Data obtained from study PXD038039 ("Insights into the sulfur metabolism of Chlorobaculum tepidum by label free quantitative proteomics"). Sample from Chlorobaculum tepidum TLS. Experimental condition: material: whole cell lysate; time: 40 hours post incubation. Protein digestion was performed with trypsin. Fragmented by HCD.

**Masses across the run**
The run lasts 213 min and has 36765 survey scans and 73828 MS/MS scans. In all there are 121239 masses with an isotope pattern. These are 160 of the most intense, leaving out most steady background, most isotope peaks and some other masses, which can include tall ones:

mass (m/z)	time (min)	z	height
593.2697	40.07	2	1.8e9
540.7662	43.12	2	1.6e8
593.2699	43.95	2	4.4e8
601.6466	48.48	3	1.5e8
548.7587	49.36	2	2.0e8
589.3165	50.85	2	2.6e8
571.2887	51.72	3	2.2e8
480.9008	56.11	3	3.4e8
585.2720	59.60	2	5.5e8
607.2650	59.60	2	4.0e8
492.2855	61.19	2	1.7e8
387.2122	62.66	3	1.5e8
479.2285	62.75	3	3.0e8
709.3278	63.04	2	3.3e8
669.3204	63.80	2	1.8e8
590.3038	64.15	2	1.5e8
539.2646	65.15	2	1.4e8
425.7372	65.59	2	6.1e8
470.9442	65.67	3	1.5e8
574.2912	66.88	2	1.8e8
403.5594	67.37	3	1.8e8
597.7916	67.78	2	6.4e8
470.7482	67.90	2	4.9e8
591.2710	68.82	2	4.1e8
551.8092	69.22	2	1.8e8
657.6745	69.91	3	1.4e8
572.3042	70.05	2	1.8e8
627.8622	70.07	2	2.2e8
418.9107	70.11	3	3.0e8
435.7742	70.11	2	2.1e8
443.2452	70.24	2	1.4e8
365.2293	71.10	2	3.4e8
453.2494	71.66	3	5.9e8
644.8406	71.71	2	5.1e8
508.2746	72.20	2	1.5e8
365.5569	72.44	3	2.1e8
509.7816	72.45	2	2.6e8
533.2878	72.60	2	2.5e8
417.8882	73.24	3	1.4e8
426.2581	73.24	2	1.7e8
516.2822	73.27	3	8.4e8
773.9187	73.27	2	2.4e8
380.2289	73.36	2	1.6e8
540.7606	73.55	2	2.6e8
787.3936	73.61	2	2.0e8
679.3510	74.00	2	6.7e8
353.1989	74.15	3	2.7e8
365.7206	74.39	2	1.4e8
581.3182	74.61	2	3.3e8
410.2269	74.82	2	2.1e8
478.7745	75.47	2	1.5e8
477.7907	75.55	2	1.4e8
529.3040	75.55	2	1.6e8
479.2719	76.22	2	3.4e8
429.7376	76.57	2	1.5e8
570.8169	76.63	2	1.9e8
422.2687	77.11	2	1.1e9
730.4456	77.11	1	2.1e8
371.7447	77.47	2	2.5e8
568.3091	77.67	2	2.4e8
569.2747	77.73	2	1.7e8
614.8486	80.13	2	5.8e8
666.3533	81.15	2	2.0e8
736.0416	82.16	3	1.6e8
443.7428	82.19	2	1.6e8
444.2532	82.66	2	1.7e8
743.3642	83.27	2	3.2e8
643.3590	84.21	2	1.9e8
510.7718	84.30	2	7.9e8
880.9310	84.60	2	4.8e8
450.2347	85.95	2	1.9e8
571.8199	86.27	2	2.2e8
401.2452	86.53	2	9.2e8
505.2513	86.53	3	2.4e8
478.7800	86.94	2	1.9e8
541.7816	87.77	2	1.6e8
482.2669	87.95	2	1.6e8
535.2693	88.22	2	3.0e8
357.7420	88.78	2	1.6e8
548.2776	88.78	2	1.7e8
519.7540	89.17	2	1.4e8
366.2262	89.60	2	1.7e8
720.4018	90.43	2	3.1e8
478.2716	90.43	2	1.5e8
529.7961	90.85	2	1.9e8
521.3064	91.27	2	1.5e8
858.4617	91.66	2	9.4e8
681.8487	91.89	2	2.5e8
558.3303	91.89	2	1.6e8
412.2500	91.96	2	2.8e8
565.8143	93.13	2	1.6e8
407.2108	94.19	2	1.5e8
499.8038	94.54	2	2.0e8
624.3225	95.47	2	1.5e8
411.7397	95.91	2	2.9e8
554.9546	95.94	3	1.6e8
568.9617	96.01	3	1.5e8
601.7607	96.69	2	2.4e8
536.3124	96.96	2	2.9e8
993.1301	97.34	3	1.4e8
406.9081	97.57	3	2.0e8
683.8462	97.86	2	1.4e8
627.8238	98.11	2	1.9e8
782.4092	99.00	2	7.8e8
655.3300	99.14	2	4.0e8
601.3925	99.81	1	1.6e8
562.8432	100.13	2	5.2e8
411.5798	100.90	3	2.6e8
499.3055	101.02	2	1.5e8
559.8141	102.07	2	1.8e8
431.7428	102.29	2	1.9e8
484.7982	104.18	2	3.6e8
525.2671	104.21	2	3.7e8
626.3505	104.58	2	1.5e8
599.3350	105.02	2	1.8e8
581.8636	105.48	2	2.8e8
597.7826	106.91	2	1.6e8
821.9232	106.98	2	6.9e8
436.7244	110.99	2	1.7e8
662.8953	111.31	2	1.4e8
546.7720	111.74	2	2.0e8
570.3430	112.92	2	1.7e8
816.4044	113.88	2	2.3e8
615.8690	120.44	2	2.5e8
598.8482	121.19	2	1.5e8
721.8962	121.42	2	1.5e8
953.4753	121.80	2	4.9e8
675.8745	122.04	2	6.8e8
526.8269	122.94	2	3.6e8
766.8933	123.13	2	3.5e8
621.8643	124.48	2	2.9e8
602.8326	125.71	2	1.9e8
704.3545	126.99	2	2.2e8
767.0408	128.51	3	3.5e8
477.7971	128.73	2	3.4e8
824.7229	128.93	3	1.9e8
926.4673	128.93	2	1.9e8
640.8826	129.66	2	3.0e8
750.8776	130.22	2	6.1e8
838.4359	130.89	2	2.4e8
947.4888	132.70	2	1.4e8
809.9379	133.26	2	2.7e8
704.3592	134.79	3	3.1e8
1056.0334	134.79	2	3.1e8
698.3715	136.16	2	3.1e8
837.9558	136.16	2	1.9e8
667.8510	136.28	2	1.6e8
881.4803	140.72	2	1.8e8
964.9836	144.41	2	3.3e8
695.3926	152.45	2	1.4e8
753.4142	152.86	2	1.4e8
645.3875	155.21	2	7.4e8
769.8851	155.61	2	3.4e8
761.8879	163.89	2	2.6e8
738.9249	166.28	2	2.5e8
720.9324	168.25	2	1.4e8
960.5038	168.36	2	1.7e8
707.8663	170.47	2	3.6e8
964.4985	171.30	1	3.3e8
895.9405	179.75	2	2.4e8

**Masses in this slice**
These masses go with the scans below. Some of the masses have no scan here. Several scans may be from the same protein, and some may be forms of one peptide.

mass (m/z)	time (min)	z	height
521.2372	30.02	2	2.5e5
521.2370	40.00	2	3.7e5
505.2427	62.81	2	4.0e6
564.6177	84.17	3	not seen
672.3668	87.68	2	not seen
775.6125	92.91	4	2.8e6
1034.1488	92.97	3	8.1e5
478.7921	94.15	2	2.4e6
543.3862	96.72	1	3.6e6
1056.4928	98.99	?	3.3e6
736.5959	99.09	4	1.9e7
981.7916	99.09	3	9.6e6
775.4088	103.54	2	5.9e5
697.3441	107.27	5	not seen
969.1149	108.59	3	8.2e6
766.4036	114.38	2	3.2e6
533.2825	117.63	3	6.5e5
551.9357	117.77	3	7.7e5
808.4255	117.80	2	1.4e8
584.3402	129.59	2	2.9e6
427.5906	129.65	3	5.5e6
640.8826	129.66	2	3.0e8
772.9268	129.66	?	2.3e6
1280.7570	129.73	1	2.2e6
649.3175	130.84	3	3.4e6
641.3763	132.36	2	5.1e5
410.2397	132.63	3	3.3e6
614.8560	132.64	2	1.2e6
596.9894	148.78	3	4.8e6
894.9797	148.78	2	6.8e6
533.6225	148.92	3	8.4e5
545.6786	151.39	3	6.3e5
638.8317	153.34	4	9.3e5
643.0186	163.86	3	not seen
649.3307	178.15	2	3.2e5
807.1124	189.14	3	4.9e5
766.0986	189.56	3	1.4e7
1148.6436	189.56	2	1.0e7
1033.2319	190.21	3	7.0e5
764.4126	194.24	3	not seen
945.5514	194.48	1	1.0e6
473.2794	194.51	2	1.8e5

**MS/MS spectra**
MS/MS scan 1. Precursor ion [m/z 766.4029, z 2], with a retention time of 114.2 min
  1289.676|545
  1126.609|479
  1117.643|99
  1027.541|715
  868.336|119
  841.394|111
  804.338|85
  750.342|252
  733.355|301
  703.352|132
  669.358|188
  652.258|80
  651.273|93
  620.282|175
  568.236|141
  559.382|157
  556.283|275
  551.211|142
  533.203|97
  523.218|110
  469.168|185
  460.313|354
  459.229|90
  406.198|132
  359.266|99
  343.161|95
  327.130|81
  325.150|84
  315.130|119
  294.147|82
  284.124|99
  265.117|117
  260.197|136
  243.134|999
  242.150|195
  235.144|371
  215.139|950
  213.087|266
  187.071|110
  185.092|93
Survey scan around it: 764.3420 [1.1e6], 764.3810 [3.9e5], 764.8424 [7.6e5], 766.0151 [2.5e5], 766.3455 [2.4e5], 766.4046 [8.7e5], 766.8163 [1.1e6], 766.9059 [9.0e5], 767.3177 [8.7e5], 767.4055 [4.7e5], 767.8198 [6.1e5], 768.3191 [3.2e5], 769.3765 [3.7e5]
Peak annotations: [(243.134, "b2"), (215.139, "a2"), (1027.541, "y10"), (1289.676, "y12"), (1126.609, "y11"), (460.313, "y4"), (559.382, "y5"), (260.197, "y2"), (406.198, "b3"), (315.130, "internal ANE"), (359.266, "y3"), (343.161, "internal NEV"), (325.150, "internal VN[Ammonia-loss]GA")]
Likeliest peptide: IEYVN[Ammonia-loss]GANEVTVLK
Certainty: less likely
Other contenders: IEYVNGAN[Ammonia-loss]EVTVLK, less likely
Same sequence; the site is what is uncertain.

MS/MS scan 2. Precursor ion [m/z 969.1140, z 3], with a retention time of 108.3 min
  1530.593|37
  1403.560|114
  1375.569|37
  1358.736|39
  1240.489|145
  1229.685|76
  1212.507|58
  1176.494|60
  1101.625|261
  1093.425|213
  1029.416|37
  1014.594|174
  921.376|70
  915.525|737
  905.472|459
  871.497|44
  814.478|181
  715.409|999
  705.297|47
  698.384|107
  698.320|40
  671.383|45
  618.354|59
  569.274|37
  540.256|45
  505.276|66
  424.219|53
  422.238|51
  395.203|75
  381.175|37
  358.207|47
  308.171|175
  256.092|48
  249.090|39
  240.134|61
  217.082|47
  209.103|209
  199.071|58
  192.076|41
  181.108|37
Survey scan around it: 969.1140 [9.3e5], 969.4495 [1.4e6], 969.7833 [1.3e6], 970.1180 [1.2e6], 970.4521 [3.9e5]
Peak annotations: [(715.409, "y7"), (915.525, "y9"), (1101.625, "y11"), (1093.425, "b10"), (209.103, "b2"), (814.478, "y8"), (308.171, "b3"), (1014.594, "y10"), (1240.489, "b11"), (1403.560, "b12"), (698.384, "y7-NH3"), (1229.685, "y12"), (395.203, "b4"), (921.376, "b8"), (240.134, "internal PAA"), (1176.494, "b11-CH4SO"), (618.354, "y6"), (199.071, "internal TD-H2O"), (705.297, "b6"), (358.207, "y7++"), (217.082, "internal TD"), (540.256, "b5-H2O"), (249.090, "internal M[Oxidation]T"), (1358.736, "y13"), (181.108, "a2"), (1375.569, "a12")]
Likeliest peptide: AHVSYM[Oxidation]TDGDFYGSEQSVTVPAATTVR
Certainty: almost certain
Other contenders: -

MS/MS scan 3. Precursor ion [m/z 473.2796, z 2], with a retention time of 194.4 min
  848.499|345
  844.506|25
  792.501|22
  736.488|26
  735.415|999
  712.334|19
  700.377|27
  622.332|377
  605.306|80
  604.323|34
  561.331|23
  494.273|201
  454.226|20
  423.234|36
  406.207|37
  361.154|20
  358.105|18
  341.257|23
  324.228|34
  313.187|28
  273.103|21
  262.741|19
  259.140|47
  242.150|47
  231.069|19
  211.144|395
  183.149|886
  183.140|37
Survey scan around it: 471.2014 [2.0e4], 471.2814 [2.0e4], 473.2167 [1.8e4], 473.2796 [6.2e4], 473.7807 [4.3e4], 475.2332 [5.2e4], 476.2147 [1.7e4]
Peak annotations: [(735.415, "y6"), (183.149, "a2"), (211.144, "b2"), (622.332, "y5"), (848.499, "y7"), (494.273, "y4"), (605.306, "y5-NH3"), (259.140, "y2-NH3"), (242.150, "internal IQ"), (406.207, "y3-NH3"), (423.234, "y3"), (604.323, "y5-H2O"), (324.228, "b3"), (313.187, "internal IQA")]
Likeliest peptide: PIIQAFTR
Certainty: almost certain
Other contenders: -

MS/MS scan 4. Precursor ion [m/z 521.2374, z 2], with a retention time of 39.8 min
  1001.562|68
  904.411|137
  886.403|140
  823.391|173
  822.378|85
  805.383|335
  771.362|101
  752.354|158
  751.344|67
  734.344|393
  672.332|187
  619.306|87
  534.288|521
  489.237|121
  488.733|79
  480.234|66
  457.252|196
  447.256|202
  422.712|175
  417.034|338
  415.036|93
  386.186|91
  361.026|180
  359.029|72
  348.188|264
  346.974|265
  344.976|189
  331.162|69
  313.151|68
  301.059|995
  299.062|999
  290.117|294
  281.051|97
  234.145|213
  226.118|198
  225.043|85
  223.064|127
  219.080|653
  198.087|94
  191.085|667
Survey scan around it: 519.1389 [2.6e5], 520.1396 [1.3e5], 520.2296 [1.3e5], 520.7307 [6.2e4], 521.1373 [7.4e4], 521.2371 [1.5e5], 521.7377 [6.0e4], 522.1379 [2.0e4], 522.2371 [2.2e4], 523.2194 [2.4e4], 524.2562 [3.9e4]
Peak annotations: [(191.085, "a2"), (219.080, "b2"), (534.288, "y5"), (734.344, "y6-H2O"), (805.383, "y7-H2O"), (290.117, "b3"), (348.188, "y3"), (234.145, "y2"), (447.256, "y4"), (226.118, "b3-CH4SO"), (823.391, "y7"), (752.354, "y6"), (489.237, "precursor-CH4SO++"), (331.162, "y3-NH3")]
Likeliest peptide: M[Oxidation]AAW[Dioxidation]SVNSK
Certainty: highly likely
Other contenders: -

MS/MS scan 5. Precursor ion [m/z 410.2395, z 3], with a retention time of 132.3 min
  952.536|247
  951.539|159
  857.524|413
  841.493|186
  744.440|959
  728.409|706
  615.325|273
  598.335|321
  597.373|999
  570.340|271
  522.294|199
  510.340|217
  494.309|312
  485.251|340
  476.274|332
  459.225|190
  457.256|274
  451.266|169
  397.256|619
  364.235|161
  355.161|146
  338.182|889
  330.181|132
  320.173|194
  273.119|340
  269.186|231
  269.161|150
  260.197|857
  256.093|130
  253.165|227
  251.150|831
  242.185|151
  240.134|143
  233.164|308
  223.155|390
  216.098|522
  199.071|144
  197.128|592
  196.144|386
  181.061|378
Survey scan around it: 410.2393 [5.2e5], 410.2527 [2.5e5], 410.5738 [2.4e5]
Peak annotations: [(597.373, "y5"), (744.440, "y6"), (338.182, "internal SLH"), (260.197, "y2"), (397.256, "y3"), (216.098, "b2"), (857.524, "y7"), (273.119, "b3"), (485.251, "internal FSLH"), (510.340, "y4"), (320.173, "internal SLH-H2O"), (451.266, "internal SLHL"), (364.235, "internal LHL"), (242.185, "y2-H2O"), (355.161, "b4-NH3"), (199.071, "b2-NH3"), (256.093, "b3-NH3")]
Likeliest peptide: SQGVLFSLHLK
Certainty: almost certain
Other contenders: -

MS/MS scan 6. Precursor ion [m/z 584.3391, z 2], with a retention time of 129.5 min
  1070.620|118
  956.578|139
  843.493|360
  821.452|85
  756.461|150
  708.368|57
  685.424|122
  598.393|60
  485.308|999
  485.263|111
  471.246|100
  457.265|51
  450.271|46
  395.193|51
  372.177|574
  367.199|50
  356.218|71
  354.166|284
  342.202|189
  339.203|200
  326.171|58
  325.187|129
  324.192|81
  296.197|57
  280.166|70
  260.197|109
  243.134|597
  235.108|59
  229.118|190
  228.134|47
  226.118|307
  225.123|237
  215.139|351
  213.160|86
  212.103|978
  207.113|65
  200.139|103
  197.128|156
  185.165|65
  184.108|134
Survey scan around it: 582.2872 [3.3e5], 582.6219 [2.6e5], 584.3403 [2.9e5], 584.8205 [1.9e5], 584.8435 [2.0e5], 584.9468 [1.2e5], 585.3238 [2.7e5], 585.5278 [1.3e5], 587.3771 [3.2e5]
Peak annotations: [(485.308, "y4"), (212.103, "b2"), (843.493, "y8"), (226.118, "internal PQ"), (339.203, "internal IPQ"), (756.461, "y7"), (956.578, "y9"), (184.108, "a2"), (325.187, "b3"), (685.424, "y6"), (1070.620, "y10"), (260.197, "y2"), (200.139, "internal NI-CO"), (598.393, "y5"), (395.193, "b4-NH3"), (228.134, "internal NI")]
Likeliest peptide: PNISASIPQLK
Certainty: almost certain
Other contenders: -

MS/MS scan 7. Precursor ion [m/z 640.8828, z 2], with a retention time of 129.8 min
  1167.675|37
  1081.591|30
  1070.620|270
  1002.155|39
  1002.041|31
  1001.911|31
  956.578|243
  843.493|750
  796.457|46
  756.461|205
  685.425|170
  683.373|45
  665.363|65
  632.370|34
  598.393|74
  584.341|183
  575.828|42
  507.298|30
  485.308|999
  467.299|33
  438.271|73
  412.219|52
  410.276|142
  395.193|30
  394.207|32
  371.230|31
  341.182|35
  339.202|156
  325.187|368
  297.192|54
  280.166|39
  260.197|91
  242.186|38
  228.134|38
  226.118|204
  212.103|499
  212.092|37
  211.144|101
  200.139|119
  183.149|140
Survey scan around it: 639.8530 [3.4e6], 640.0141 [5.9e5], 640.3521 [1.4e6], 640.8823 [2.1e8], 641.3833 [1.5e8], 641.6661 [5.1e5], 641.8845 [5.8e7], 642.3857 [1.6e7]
Against scan 6, this peptide measures about 113.09 Da heavier. The peaks in common include that scan's y2, y4, y5, y6, y7, y8, y9 and y10. Shifted by that mass: that scan's b2 to 325.187 (b3 here), b3 to 438.271 (b4 here).
Peak annotations: [(485.308, "y4"), (843.493, "y8"), (212.103, "internal PN"), (325.187, "b3"), (1070.620, "y10"), (956.578, "y9"), (756.461, "y7"), (226.118, "internal PQ"), (584.341, "y11++"), (685.425, "y6"), (339.202, "internal IPQ"), (410.276, "a4"), (183.149, "a2"), (200.139, "internal NI-CO"), (211.144, "b2"), (260.197, "y2"), (598.393, "y5"), (438.271, "b4"), (665.363, "b7-H2O"), (297.192, "a3"), (412.219, "internal PNIS"), (796.457, "b8"), (683.373, "b7"), (575.828, "y11-NH3++"), (228.134, "internal NI"), (242.186, "y2-H2O"), (1167.675, "y11"), (632.370, "precursor-NH3++"), (467.299, "y4-H2O"), (371.230, "y3-NH3"), (507.298, "b5-H2O")]
Likeliest peptide: LPNISASIPQLK
Certainty: almost certain
Other contenders: -

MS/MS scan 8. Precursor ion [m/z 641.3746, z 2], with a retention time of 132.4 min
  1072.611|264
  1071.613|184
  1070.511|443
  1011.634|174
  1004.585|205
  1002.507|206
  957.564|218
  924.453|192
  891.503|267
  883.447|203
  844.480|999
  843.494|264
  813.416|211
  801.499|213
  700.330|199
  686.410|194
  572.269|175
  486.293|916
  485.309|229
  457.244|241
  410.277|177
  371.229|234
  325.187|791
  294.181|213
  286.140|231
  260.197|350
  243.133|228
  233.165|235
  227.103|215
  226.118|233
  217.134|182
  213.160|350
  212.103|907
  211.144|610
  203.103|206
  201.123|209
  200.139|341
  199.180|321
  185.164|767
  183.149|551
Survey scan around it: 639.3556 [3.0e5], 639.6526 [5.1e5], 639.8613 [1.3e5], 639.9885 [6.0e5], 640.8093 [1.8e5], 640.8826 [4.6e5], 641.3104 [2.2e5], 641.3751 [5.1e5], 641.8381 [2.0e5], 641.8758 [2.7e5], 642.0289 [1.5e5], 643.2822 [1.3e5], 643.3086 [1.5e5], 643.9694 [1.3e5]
Compared with scan 7, this peptide measures about 0.98 Da heavier. Shared peaks include scan 7's b2, b3 and y2. Shifted by that mass: scan 7's y4 to 486.293, y6 to 686.410, y8 to 844.480, y9 to 957.564, y10 to 1071.613.
Peak annotations: [(844.480, "y8"), (486.293, "y4"), (325.187, "b3"), (211.144, "b2"), (183.149, "a2"), (260.197, "y2"), (371.229, "y3-H2O"), (957.564, "y9"), (686.410, "y6"), (1071.613, "y10")]
Likeliest peptide: LPNISASIPQ[Deamidated]LK
Certainty: highly likely
Other contenders: -

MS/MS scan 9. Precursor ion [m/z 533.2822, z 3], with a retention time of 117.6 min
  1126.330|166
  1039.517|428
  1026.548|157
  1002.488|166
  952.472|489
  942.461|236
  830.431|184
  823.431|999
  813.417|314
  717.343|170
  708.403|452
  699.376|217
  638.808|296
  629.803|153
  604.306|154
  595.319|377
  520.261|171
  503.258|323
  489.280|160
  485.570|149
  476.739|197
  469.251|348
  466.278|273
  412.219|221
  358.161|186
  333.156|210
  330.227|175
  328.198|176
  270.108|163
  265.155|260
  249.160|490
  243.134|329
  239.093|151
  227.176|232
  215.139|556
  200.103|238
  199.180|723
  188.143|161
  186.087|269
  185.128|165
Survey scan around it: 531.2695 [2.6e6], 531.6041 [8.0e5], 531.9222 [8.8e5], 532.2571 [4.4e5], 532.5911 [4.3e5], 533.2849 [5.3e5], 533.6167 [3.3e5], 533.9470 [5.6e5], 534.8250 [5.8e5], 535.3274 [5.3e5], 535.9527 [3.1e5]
Peak annotations: none made
Likeliest peptide: none found

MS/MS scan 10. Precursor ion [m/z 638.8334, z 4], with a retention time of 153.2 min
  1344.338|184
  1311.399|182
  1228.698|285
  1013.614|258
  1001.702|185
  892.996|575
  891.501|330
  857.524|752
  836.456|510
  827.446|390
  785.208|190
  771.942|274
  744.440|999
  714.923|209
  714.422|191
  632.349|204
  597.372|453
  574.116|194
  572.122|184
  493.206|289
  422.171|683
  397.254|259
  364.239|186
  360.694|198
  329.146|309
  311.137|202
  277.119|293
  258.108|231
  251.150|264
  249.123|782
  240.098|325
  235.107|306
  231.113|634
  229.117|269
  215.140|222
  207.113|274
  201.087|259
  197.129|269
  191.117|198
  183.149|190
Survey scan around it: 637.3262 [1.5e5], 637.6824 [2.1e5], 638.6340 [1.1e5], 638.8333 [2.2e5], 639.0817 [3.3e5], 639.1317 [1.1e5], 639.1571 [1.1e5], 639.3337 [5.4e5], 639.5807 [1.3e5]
Compared with scan 5, this peptide measures about 1323.61 Da heavier. Recurring here: that scan's y3, y5, y6 and y7.
Peak annotations: [(744.440, "y6"), (249.123, "a2"), (857.524, "y7"), (422.171, "b3-H2O"), (892.996, "y16++"), (836.456, "y15++"), (597.372, "y5"), (827.446, "y15-H2O++"), (240.098, "internal EQ-H2O"), (329.146, "internal AEQ"), (235.107, "internal YA"), (277.119, "b2"), (493.206, "b4-H2O"), (1228.698, "y11"), (207.113, "internal YA-CO"), (771.942, "y14++"), (251.150, "internal LH"), (397.254, "y3"), (201.087, "internal AE"), (1013.614, "y9"), (258.108, "internal EQ"), (714.923, "y13++ M+1"), (311.137, "internal FY"), (714.422, "y13++")]
Likeliest peptide: EFYAEQIEDAKSQGVLFSLHLK
Certainty: almost certain
Other contenders: -

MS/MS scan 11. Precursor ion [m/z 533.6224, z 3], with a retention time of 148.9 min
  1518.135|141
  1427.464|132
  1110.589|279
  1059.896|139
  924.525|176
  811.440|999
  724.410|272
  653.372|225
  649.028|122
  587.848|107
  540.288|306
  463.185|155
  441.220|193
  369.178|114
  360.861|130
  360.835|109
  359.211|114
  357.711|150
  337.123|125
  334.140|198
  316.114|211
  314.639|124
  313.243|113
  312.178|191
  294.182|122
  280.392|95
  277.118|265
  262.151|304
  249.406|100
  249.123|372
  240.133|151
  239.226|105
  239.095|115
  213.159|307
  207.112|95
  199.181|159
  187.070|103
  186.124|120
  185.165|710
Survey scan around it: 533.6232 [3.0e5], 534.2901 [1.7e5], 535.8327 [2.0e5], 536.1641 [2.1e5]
Peak annotations: [(811.440, "y7"), (185.165, "a2"), (249.123, "internal FE-CO"), (213.159, "b2"), (540.288, "y4"), (1110.589, "y10"), (724.410, "y6"), (277.118, "internal FE"), (653.372, "y5"), (316.114, "internal EGE"), (334.140, "internal FEG"), (441.220, "y3"), (312.178, "y2"), (924.525, "y8"), (463.185, "internal FEGE"), (187.070, "internal EG")]
Likeliest peptide: VLFEGEISAIVEHR
Certainty: almost certain
Other contenders: -

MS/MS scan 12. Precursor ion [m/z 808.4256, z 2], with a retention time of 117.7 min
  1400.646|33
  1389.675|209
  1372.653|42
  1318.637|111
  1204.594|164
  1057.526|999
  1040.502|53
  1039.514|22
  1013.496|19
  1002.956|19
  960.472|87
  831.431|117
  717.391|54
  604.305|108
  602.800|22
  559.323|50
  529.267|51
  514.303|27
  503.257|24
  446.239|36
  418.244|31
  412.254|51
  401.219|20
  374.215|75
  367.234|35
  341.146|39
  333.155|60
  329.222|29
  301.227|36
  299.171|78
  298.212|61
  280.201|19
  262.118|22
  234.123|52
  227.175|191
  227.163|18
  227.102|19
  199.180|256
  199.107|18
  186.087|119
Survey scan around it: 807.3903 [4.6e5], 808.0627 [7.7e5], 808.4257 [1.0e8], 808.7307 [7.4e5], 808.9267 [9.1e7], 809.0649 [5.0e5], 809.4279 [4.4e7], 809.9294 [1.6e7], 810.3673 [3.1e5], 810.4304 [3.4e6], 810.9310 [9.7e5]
Peak annotations: [(1057.526, "y9"), (199.180, "a2"), (1389.675, "y12"), (227.175, "b2"), (1204.594, "y10"), (186.087, "internal AN"), (831.431, "y7"), (1318.637, "y11"), (604.305, "y5"), (960.472, "y8"), (299.171, "internal IAN"), (374.215, "y3"), (298.212, "b3"), (333.155, "internal ANF"), (717.391, "y6"), (1040.502, "y9-NH3"), (234.123, "internal NF-CO"), (529.267, "y9++"), (412.254, "b4"), (559.323, "b5"), (1372.653, "y12-NH3"), (341.146, "internal PEN"), (446.239, "internal IANF"), (503.257, "y4"), (262.118, "internal NF"), (1039.514, "y9-H2O"), (602.800, "y10++"), (280.201, "b3-H2O"), (227.102, "internal PE"), (199.107, "internal PE-CO")]
Likeliest peptide: IIANFPENLTEAQR
Certainty: almost certain
Other contenders: -

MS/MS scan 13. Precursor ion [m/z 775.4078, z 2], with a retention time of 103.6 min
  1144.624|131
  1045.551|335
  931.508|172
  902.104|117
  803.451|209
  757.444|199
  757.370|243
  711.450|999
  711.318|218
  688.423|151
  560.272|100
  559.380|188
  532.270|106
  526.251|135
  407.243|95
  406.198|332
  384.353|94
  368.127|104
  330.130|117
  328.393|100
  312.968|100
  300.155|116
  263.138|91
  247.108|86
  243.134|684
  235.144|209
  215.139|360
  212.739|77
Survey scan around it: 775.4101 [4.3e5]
Peak annotations: [(243.134, "b2"), (215.139, "a2"), (1045.551, "y10"), (406.198, "b3"), (803.451, "y7"), (235.144, "internal YV-CO"), (559.380, "y5"), (931.508, "y9"), (688.423, "y6"), (1144.624, "y11"), (263.138, "internal YV")]
Likeliest peptide: IEYVNGAN[Deamidated]EVTVLK
Certainty: almost certain
Other contenders: -

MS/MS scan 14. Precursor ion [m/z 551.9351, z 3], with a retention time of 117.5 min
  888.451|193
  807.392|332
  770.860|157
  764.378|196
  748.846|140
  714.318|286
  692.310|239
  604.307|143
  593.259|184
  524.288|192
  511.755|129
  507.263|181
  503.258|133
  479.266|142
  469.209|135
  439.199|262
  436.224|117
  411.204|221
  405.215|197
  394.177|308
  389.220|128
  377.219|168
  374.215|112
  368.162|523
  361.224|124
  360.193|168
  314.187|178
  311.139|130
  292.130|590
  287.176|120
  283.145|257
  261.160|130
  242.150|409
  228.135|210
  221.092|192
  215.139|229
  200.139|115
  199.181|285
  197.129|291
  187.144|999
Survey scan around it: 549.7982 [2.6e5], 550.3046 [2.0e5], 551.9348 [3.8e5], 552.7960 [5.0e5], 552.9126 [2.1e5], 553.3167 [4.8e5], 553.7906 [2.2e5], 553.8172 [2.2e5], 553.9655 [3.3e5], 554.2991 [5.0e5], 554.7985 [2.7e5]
Peak annotations: [(714.318, "y12++"), (199.181, "a2"), (770.860, "y13++"), (604.307, "y5"), (503.258, "y4"), (374.215, "y3")]
Likeliest peptide: IIANFPENLTEAQR and a calcium ion in place of two protons (+37.947 Da), position not fixed by the fragments
Certainty: about even
Other contenders: -

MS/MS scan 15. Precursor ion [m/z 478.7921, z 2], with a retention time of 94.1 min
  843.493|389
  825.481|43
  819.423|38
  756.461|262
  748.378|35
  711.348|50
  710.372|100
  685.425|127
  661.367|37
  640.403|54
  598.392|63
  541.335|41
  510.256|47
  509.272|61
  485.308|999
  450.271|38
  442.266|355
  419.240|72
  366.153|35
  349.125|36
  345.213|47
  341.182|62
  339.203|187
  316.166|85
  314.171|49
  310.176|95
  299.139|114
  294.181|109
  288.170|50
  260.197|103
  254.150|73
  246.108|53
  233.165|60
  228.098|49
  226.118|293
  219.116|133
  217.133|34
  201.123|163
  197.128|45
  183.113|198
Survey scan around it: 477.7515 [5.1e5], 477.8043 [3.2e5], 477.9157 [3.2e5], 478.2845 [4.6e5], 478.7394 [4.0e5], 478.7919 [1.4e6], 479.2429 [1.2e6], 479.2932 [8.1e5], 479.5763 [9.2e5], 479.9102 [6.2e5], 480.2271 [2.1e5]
Against scan 6, this peptide measures about 211.09 Da lighter. The peaks in common include that scan's y2, y4, y5, y6, y7 and y8.
Peak annotations: [(485.308, "y4"), (843.493, "y8"), (226.118, "internal PQ"), (756.461, "y7"), (183.113, "b2-H2O"), (339.203, "internal IPQ"), (201.123, "b2"), (685.425, "y6"), (260.197, "y2"), (254.150, "b3-H2O"), (598.392, "y5"), (341.182, "b4-H2O"), (246.108, "internal SAS"), (228.098, "internal SAS-H2O"), (825.481, "y8-H2O")]
Likeliest peptide: ISASIPQLK
Certainty: almost certain
Other contenders: -

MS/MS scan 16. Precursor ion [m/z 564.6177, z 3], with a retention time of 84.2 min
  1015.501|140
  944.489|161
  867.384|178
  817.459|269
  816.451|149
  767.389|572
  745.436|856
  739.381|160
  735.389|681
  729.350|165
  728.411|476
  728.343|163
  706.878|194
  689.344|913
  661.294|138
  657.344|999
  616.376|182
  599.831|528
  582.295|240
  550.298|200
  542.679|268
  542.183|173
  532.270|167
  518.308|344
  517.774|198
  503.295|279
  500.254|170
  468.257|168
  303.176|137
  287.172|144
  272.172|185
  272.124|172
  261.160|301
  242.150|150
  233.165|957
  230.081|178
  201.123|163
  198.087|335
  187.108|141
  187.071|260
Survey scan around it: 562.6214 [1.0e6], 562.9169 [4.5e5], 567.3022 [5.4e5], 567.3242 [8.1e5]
Peak annotations: [(657.344, "y12-CH4SO++"), (689.344, "y12++"), (735.389, "y14-CH4SO++"), (767.389, "y14++"), (198.087, "b3-H2O"), (503.295, "y5"), (582.295, "y10++"), (550.298, "y10-CH4SO++"), (517.774, "y9++"), (616.376, "y6"), (272.124, "internal GVD"), (242.150, "internal LAG"), (303.176, "y3")]
Likeliest peptide: GTGVDVEM[Oxidation]RDISLAGR
Certainty: highly likely
Other contenders: -

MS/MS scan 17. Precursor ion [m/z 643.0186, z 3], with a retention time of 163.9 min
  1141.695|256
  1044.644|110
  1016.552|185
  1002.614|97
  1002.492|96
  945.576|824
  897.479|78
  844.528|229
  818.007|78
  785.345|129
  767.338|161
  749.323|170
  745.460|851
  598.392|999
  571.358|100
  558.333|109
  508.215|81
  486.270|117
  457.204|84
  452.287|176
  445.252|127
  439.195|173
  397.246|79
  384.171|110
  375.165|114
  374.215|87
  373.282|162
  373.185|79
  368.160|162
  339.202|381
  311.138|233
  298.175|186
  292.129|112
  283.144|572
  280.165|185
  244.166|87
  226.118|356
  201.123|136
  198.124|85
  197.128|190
Peak annotations: none made
Likeliest peptide: no confident match

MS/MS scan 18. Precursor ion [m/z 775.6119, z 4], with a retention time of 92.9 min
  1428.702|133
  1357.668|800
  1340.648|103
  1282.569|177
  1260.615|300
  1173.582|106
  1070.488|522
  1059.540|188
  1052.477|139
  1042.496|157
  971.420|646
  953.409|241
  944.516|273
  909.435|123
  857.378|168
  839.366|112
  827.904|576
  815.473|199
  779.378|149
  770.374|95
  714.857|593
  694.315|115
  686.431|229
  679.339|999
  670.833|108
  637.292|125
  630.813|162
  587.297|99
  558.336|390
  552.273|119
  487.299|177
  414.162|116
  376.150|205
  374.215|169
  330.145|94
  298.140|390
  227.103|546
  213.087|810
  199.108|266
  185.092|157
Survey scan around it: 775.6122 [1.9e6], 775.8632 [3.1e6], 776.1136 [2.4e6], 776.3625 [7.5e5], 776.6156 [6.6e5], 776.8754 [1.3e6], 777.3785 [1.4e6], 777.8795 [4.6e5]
Peak annotations: [(679.339, "y12++"), (213.087, "internal PD"), (1357.668, "y12"), (971.420, "b8"), (714.857, "y13++"), (827.904, "y15++"), (227.103, "internal PE"), (1070.488, "b9"), (558.336, "y5"), (298.140, "internal PEA"), (1260.615, "y11"), (944.516, "y8"), (199.108, "internal PE-CO"), (953.409, "b8-H2O"), (686.431, "y6"), (376.150, "internal PDY"), (815.473, "y7"), (1059.540, "y9"), (487.299, "y4"), (1282.569, "b11"), (374.215, "y3"), (857.378, "b7"), (630.813, "y11++"), (185.092, "internal PS"), (1042.496, "a9"), (779.378, "y14++"), (1052.477, "b9-H2O"), (1428.702, "y13"), (637.292, "b5"), (909.435, "y16++"), (552.273, "y15+++"), (414.162, "internal PSND"), (694.315, "b6"), (839.366, "b7-H2O"), (1173.582, "y10"), (1340.648, "y12-NH3"), (587.297, "y10++"), (770.374, "y14-H2O++")]
Likeliest peptide: ELQEHGYNVPDYPEAPSNDEEKAIQAR
Certainty: almost certain
Other contenders: -

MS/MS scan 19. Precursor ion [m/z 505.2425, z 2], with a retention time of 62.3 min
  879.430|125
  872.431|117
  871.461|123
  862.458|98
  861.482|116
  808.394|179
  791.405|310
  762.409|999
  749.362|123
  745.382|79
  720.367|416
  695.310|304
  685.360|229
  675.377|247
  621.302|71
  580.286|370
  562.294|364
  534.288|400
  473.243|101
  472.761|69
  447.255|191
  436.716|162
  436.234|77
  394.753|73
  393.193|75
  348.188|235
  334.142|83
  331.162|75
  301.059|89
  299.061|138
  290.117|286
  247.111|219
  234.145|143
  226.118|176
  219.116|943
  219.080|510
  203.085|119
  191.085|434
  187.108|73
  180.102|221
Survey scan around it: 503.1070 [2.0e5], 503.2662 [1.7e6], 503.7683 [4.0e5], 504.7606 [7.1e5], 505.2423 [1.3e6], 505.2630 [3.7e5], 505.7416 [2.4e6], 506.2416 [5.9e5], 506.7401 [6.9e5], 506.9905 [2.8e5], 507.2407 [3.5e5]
Compared with scan 4, this peptide measures about 31.99 Da lighter. Shared peaks include that scan's b2, b3, y2, y3, y4 and y5. Moved by the same mass: scan 4's y6 to 720.367, y7 to 791.405.
Peak annotations: [(219.080, "b2"), (191.085, "a2"), (720.367, "y6"), (534.288, "y5"), (791.405, "y7"), (290.117, "b3"), (348.188, "y3"), (447.255, "y4"), (226.118, "b3-CH4SO"), (234.145, "y2"), (473.243, "precursor-CH4SO++"), (331.162, "y3-NH3")]
Likeliest peptide: M[Oxidation]AAWSVNSK
Certainty: almost certain
Other contenders: -

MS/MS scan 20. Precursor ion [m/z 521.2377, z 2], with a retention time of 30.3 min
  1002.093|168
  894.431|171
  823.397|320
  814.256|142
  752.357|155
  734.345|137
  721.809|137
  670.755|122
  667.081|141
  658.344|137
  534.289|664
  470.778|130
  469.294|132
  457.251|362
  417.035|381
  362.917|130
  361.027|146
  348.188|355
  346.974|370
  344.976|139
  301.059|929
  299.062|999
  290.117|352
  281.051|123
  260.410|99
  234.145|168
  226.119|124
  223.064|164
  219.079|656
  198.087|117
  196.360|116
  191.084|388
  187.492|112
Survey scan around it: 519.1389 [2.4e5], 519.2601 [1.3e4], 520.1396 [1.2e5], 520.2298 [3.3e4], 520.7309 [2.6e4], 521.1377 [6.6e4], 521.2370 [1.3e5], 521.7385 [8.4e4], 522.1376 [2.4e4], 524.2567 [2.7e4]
The same precursor as scan 4, but 9 min earlier. The peaks in common include that scan's b2, b3, y2, y3, y5, y6 and y7.
Peak annotations: [(534.289, "y5"), (219.079, "b2"), (191.084, "a2"), (348.188, "y3"), (290.117, "b3"), (823.397, "y7"), (894.431, "y8"), (234.145, "y2"), (752.357, "y6"), (734.345, "y6-H2O"), (226.119, "b3-CH4SO")]
Likeliest peptide: M[Oxidation]AAW[Dioxidation]SVNSK
Certainty: highly likely
Other contenders: -

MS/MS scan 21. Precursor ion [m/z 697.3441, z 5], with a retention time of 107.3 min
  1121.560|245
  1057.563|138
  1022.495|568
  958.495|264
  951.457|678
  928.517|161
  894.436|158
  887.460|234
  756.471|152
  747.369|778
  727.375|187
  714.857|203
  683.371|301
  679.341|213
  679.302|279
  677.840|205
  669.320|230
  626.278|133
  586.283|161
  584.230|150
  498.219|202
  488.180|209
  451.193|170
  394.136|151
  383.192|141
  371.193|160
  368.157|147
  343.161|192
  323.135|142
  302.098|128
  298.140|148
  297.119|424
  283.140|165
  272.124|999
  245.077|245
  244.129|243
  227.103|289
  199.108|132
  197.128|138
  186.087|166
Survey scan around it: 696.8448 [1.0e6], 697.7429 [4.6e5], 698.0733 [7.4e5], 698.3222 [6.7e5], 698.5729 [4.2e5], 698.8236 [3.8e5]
Peak annotations: [(669.320, "b12-NH3++"), (679.341, "y12++"), (677.840, "b12++"), (714.857, "y13++"), (727.375, "b13++")]
Likeliest peptide: AAIKELQEHGYNVPDYPEAPSNDEEKAIQAR
Certainty: about even
Other contenders: -
Likely interfering peptide: DGVVAGFPM[Oxidation]QDIK (2+, m/z 696.84): b3 272.124, b4 371.193, y6 747.369, y7 894.436, y8 951.457, y9 1022.495, y10 1121.560

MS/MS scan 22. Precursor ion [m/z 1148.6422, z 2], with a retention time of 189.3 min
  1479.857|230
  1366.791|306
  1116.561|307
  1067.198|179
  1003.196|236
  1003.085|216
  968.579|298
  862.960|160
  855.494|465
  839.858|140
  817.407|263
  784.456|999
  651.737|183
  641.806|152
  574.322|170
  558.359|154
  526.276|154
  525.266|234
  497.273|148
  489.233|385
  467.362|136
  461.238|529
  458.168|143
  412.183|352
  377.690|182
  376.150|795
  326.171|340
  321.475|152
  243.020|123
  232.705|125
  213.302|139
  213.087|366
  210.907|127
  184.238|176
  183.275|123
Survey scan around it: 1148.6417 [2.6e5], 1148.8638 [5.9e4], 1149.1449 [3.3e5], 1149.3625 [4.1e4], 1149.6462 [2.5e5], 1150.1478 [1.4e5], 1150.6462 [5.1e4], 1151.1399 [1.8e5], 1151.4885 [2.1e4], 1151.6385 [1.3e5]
Peak annotations: [(784.456, "y7"), (376.150, "internal PDY"), (461.238, "a4"), (855.494, "y8"), (489.233, "b4"), (213.087, "internal PD"), (412.183, "internal PEAN"), (326.171, "b3"), (1116.561, "b10"), (1366.791, "y13"), (968.579, "y9"), (817.407, "b7"), (525.266, "internal PEANI"), (558.359, "y5")]
Likeliest peptide: IPDYLSQLGELVLAPEANIIK
Certainty: highly likely
Other contenders: -

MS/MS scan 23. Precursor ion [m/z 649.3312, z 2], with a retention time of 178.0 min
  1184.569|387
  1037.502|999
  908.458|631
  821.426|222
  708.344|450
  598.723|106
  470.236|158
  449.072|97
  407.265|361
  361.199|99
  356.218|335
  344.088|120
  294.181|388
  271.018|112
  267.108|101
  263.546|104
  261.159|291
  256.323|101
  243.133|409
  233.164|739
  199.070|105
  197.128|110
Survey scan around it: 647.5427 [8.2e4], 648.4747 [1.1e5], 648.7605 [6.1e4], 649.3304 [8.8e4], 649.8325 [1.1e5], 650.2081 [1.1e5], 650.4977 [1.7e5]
Peak annotations: none made
Likeliest peptide: unidentified

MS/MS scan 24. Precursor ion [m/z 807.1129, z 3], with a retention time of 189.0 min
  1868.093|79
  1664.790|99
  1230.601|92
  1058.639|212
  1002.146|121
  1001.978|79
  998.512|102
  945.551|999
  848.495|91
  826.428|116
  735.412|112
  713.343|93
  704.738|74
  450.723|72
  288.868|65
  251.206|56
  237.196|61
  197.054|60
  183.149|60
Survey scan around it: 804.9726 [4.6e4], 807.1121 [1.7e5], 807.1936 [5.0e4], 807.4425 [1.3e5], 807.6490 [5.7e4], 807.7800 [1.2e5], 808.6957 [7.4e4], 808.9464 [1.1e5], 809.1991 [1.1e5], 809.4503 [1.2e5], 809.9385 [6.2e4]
Peak annotations: [(945.551, "y8"), (1058.639, "y9"), (826.428, "b8"), (735.412, "y6"), (998.512, "b10"), (713.343, "b7"), (1230.601, "b12-H2O"), (848.495, "y7")]
Likeliest peptide: KTDEAPALATYSLLPIIQAFTR
Certainty: highly likely
Other contenders: -

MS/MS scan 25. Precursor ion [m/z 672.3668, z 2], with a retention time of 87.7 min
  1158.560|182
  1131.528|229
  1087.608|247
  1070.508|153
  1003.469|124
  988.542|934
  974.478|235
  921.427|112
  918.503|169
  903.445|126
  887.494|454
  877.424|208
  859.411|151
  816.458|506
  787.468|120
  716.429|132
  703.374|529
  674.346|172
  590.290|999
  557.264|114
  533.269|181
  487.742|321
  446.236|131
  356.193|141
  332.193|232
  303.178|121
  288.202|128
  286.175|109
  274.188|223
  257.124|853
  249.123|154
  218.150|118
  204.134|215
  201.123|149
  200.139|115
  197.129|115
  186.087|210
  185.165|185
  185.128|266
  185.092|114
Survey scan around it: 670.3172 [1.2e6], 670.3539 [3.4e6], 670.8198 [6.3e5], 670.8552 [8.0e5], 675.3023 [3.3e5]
Peak annotations: [(590.290, "y7"), (988.542, "y11"), (257.124, "b3"), (703.374, "y8"), (816.458, "y9"), (887.494, "y10"), (185.128, "internal AL"), (1087.608, "y12"), (332.193, "y4"), (204.134, "y2"), (186.087, "internal GQ"), (533.269, "y6"), (201.123, "internal VT"), (356.193, "b4"), (446.236, "y5"), (286.175, "internal TAL")]
Likeliest peptide: AGQVTALLGSNGAGK
Certainty: almost certain
Other contenders: -

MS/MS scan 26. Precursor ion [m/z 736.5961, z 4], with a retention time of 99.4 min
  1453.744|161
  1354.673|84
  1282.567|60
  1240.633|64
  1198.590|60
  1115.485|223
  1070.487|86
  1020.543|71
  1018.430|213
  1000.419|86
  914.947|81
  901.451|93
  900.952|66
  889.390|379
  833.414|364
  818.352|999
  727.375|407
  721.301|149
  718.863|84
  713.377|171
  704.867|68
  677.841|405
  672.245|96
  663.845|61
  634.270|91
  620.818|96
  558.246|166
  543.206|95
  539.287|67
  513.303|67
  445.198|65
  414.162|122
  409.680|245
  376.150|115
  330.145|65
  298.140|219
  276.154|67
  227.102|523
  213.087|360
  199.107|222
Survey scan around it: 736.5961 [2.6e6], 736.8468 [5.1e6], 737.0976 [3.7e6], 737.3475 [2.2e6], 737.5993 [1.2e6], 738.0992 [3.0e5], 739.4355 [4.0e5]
Peak annotations: [(818.352, "y7"), (227.102, "internal PE"), (727.375, "b13++"), (677.841, "b12++"), (889.390, "y8"), (833.414, "b15++"), (213.087, "internal PD"), (409.680, "y7++"), (1115.485, "y10"), (199.107, "internal PE-CO"), (298.140, "internal PEA"), (1018.430, "y9"), (558.246, "y10++"), (1453.744, "b13"), (721.301, "y6"), (414.162, "internal PSND"), (376.150, "internal PDY"), (672.245, "internal PSNDEE"), (620.818, "b11++"), (543.206, "internal PSNDE"), (634.270, "y5"), (1000.419, "y9-H2O"), (1354.673, "b12"), (718.863, "b13-NH3++"), (914.947, "b16++"), (1020.543, "b9"), (276.154, "y2"), (513.303, "b5"), (539.287, "b10++"), (445.198, "y8++"), (1240.633, "b11")]
Likeliest peptide: AAIKELQEHGYNVPDYPEAPSNDEEK
Certainty: almost certain
Other contenders: -

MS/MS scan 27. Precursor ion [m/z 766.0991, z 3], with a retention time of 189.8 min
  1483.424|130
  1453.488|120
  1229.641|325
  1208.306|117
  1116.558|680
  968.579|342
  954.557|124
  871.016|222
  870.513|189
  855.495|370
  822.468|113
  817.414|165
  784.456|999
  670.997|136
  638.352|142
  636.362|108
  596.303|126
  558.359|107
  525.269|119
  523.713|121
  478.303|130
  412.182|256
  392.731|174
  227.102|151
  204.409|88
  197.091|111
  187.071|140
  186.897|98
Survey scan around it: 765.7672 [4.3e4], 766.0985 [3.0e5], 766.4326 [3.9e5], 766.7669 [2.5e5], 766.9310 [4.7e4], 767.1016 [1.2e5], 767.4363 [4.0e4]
Same neutral mass as scan 22, at another charge. The peaks in common include scan 22's b7, b10, y5, y7, y8 and y9.
Peak annotations: [(784.456, "y7"), (1116.558, "b10"), (855.495, "y8"), (968.579, "y9"), (1229.641, "b11"), (412.182, "internal PEAN"), (392.731, "y7++"), (817.414, "b7"), (227.102, "internal PE"), (638.352, "internal PEANII"), (187.071, "internal GE"), (525.269, "internal PEANI"), (558.359, "y5")]
Likeliest peptide: IPDYLSQLGELVLAPEANIIK
Certainty: highly likely
Other contenders: -

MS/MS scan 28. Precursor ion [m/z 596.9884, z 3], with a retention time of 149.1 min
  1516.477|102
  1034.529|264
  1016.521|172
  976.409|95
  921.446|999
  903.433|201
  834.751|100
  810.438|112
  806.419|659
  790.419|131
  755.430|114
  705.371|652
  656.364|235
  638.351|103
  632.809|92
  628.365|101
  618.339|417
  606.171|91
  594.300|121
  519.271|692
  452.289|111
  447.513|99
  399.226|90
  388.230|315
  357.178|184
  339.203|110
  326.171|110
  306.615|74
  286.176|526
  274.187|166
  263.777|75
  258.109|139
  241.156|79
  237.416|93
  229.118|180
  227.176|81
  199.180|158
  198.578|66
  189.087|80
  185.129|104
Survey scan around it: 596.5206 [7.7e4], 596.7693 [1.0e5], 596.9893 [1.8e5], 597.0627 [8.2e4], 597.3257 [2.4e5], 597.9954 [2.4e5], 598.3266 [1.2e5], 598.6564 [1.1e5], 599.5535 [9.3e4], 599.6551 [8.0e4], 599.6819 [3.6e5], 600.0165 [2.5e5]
Peak annotations: [(921.446, "y8"), (519.271, "y4"), (806.419, "y7"), (705.371, "y6"), (286.176, "b3"), (618.339, "y5"), (388.230, "y3"), (1034.529, "y9"), (656.364, "b7"), (903.433, "y8-H2O"), (357.178, "internal AGEV"), (229.118, "internal EV"), (1016.521, "y9-H2O"), (274.187, "y2"), (199.180, "internal LL-CO"), (258.109, "internal AGE"), (755.430, "b8"), (452.289, "b5-H2O"), (185.129, "internal AL"), (638.351, "b7-H2O"), (628.365, "a7"), (399.226, "internal GEVI"), (227.176, "internal LL"), (189.087, "internal TS")]
Likeliest peptide: TALLAGEVIDTSVMNVR
Certainty: almost certain
Other contenders: -

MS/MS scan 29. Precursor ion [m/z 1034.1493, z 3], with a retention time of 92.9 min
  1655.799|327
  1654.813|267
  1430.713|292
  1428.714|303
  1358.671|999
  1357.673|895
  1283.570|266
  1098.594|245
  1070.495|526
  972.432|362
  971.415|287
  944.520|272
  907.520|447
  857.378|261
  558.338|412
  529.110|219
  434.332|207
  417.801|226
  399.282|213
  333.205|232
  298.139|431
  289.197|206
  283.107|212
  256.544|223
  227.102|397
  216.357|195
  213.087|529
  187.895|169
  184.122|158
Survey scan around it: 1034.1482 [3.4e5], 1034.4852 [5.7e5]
Peak annotations: [(1358.671, "y12 M+1"), (1357.673, "y12"), (1070.495, "b9"), (298.139, "internal PEA"), (558.338, "y5"), (1428.714, "y13"), (944.520, "y8"), (1654.813, "y15"), (857.378, "b7")]
Likeliest peptide: ELQEHGYNVPDYPEAPSNDEEKAIQAR selected as M+1
Certainty: highly likely
Other contenders: -

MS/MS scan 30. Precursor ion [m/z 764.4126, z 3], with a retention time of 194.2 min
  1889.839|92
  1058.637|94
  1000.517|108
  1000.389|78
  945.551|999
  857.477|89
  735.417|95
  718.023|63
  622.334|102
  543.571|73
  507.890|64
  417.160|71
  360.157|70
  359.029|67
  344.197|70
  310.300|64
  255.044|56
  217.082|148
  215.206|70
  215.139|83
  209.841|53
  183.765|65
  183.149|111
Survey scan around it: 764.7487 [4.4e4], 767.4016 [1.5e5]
Relative to scan 24, this peptide measures about 128.10 Da lighter. Shared peaks include scan 24's y6, y8 and y9.
Peak annotations: [(945.551, "y8"), (217.082, "b2"), (622.334, "y5"), (735.417, "y6"), (1058.637, "y9"), (417.160, "b4")]
Likeliest peptide: TDEAPALATYSLLPIIQAFTR
Certainty: highly likely
Other contenders: -

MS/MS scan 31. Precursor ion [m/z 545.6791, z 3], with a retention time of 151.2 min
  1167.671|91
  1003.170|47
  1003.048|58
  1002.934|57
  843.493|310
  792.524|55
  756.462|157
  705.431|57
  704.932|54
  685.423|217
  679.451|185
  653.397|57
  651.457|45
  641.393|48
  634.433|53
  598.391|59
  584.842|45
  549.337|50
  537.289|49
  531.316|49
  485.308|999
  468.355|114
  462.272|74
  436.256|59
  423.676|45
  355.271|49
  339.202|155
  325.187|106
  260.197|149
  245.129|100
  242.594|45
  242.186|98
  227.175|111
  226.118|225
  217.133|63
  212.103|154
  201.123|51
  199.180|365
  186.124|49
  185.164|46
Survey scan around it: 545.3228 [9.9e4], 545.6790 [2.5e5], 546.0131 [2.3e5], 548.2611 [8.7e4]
Relative to scan 7, the neutral mass is about 354.26 Da heavier. Shared peaks include scan 7's y2, y4, y5, y6, y7, y8 and y11. Shifted by that mass: scan 7's b3 to 679.451 (b6 here).
Peak annotations: [(485.308, "y4"), (199.180, "a2"), (843.493, "y8"), (226.118, "internal PQ"), (685.423, "y6"), (679.451, "b6"), (756.462, "y7"), (339.202, "internal IPQ"), (212.103, "internal PN"), (260.197, "y2"), (468.355, "b4"), (227.175, "b2"), (325.187, "internal LPN"), (242.186, "y2-H2O"), (1167.671, "y11"), (598.391, "y5"), (705.431, "y13++ M+1"), (704.932, "y13++"), (201.123, "internal IS"), (355.271, "b3"), (651.457, "a6")]
Likeliest peptide: IIKLPNISASIPQLK
Certainty: almost certain
Other contenders: -

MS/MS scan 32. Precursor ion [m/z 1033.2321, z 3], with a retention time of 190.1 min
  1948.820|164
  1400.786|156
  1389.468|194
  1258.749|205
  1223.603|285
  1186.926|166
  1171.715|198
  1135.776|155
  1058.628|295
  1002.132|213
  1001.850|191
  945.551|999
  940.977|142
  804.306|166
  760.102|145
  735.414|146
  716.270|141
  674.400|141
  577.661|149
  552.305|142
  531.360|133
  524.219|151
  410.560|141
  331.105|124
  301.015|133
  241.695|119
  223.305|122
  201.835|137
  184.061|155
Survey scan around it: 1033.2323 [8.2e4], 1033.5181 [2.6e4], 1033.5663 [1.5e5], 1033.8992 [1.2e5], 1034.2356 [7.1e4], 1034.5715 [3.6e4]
Relative to scan 24, this peptide measures about 678.36 Da heavier. The peaks in common include that scan's y6, y8 and y9.
Peak annotations: [(945.551, "y8"), (1058.628, "y9"), (1223.603, "b11"), (1258.749, "y11"), (1171.715, "y10"), (735.414, "y6")]
Likeliest peptide: STIIYTKTDEAPALATYSLLPIIQAFTR
Certainty: about even
Other contenders: -

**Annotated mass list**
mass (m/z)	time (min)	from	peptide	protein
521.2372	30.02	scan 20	M[Oxidation]AAW[Dioxidation]SVNSK	icd
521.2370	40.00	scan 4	M[Oxidation]AAW[Dioxidation]SVNSK	icd
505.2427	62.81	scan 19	M[Oxidation]AAWSVNSK	icd
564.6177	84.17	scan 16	GTGVDVEM[Oxidation]RDISLAGR	icd
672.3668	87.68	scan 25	AGQVTALLGSNGAGK	CT0391
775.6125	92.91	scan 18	ELQEHGYNVPDYPEAPSNDEEKAIQAR	icd
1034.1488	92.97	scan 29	ELQEHGYNVPDYPEAPSNDEEKAIQAR selected as M+1	icd
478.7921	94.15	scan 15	ISASIPQLK	icd
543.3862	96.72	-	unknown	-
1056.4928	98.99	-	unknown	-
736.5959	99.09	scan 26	AAIKELQEHGYNVPDYPEAPSNDEEK	icd
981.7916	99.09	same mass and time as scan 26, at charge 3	AAIKELQEHGYNVPDYPEAPSNDEEK	icd
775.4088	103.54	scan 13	IEYVNGAN[Deamidated]EVTVLK	icd
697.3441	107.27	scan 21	AAIKELQEHGYNVPDYPEAPSNDEEKAIQAR (uncertain)	icd, if the peptide is right
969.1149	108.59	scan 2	AHVSYM[Oxidation]TDGDFYGSEQSVTVPAATTVR	icd
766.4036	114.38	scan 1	IEYVN[Ammonia-loss]GANEVTVLK (only a guess)	icd, if the peptide is right
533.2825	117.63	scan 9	unknown	-
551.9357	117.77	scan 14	IIANFPENLTEAQR plus a calcium ion in place of two protons (+37.947 Da), site not determined (only a guess)	icd, if the peptide is right
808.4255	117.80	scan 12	IIANFPENLTEAQR	icd
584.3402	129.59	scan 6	PNISASIPQLK	icd
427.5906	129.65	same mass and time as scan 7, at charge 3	LPNISASIPQLK	icd
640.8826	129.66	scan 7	LPNISASIPQLK	icd
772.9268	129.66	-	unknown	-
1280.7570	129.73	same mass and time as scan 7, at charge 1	LPNISASIPQLK	icd
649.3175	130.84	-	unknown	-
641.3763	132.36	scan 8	LPNISASIPQ[Deamidated]LK	icd
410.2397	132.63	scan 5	SQGVLFSLHLK	icd
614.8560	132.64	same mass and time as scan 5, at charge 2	SQGVLFSLHLK	icd
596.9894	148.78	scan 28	TALLAGEVIDTSVMNVR	icd
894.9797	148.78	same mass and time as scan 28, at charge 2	TALLAGEVIDTSVMNVR	icd
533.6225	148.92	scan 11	VLFEGEISAIVEHR	CT0391
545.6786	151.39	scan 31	IIKLPNISASIPQLK	icd
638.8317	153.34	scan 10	EFYAEQIEDAKSQGVLFSLHLK	icd
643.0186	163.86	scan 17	unknown	-
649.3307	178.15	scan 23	unknown	-
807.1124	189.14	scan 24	KTDEAPALATYSLLPIIQAFTR	icd
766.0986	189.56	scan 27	IPDYLSQLGELVLAPEANIIK	icd
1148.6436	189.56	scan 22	IPDYLSQLGELVLAPEANIIK	icd
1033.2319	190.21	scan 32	STIIYTKTDEAPALATYSLLPIIQAFTR (uncertain)	icd, if the peptide is right
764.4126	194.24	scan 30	TDEAPALATYSLLPIIQAFTR	icd
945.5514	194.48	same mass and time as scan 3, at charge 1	PIIQAFTR	icd
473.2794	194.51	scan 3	PIIQAFTR	icd

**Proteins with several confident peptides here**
- Scans 2, 3, 4, 5, 6, 7, 8, 10, 12, 13, 15, 16, 18, 19, 20, 22, 24, 26, 27, 28, 29, 30 and 31: 18 peptides of Isocitrate dehydrogenase [NADP] (icd, Q8KFH5). These scans cover residues 11-126, 163-212, 215-231 and 235-256 of its 741 residues. Scans 1, 14, 21 and 32 may belong here too.
- Scans 11 and 25: 2 peptides of Putative ABC transporter ATP-binding protein CT0391 (CT0391, Q8KFD6). These scans cover residues 32-46 and 221-234 of its 289 residues.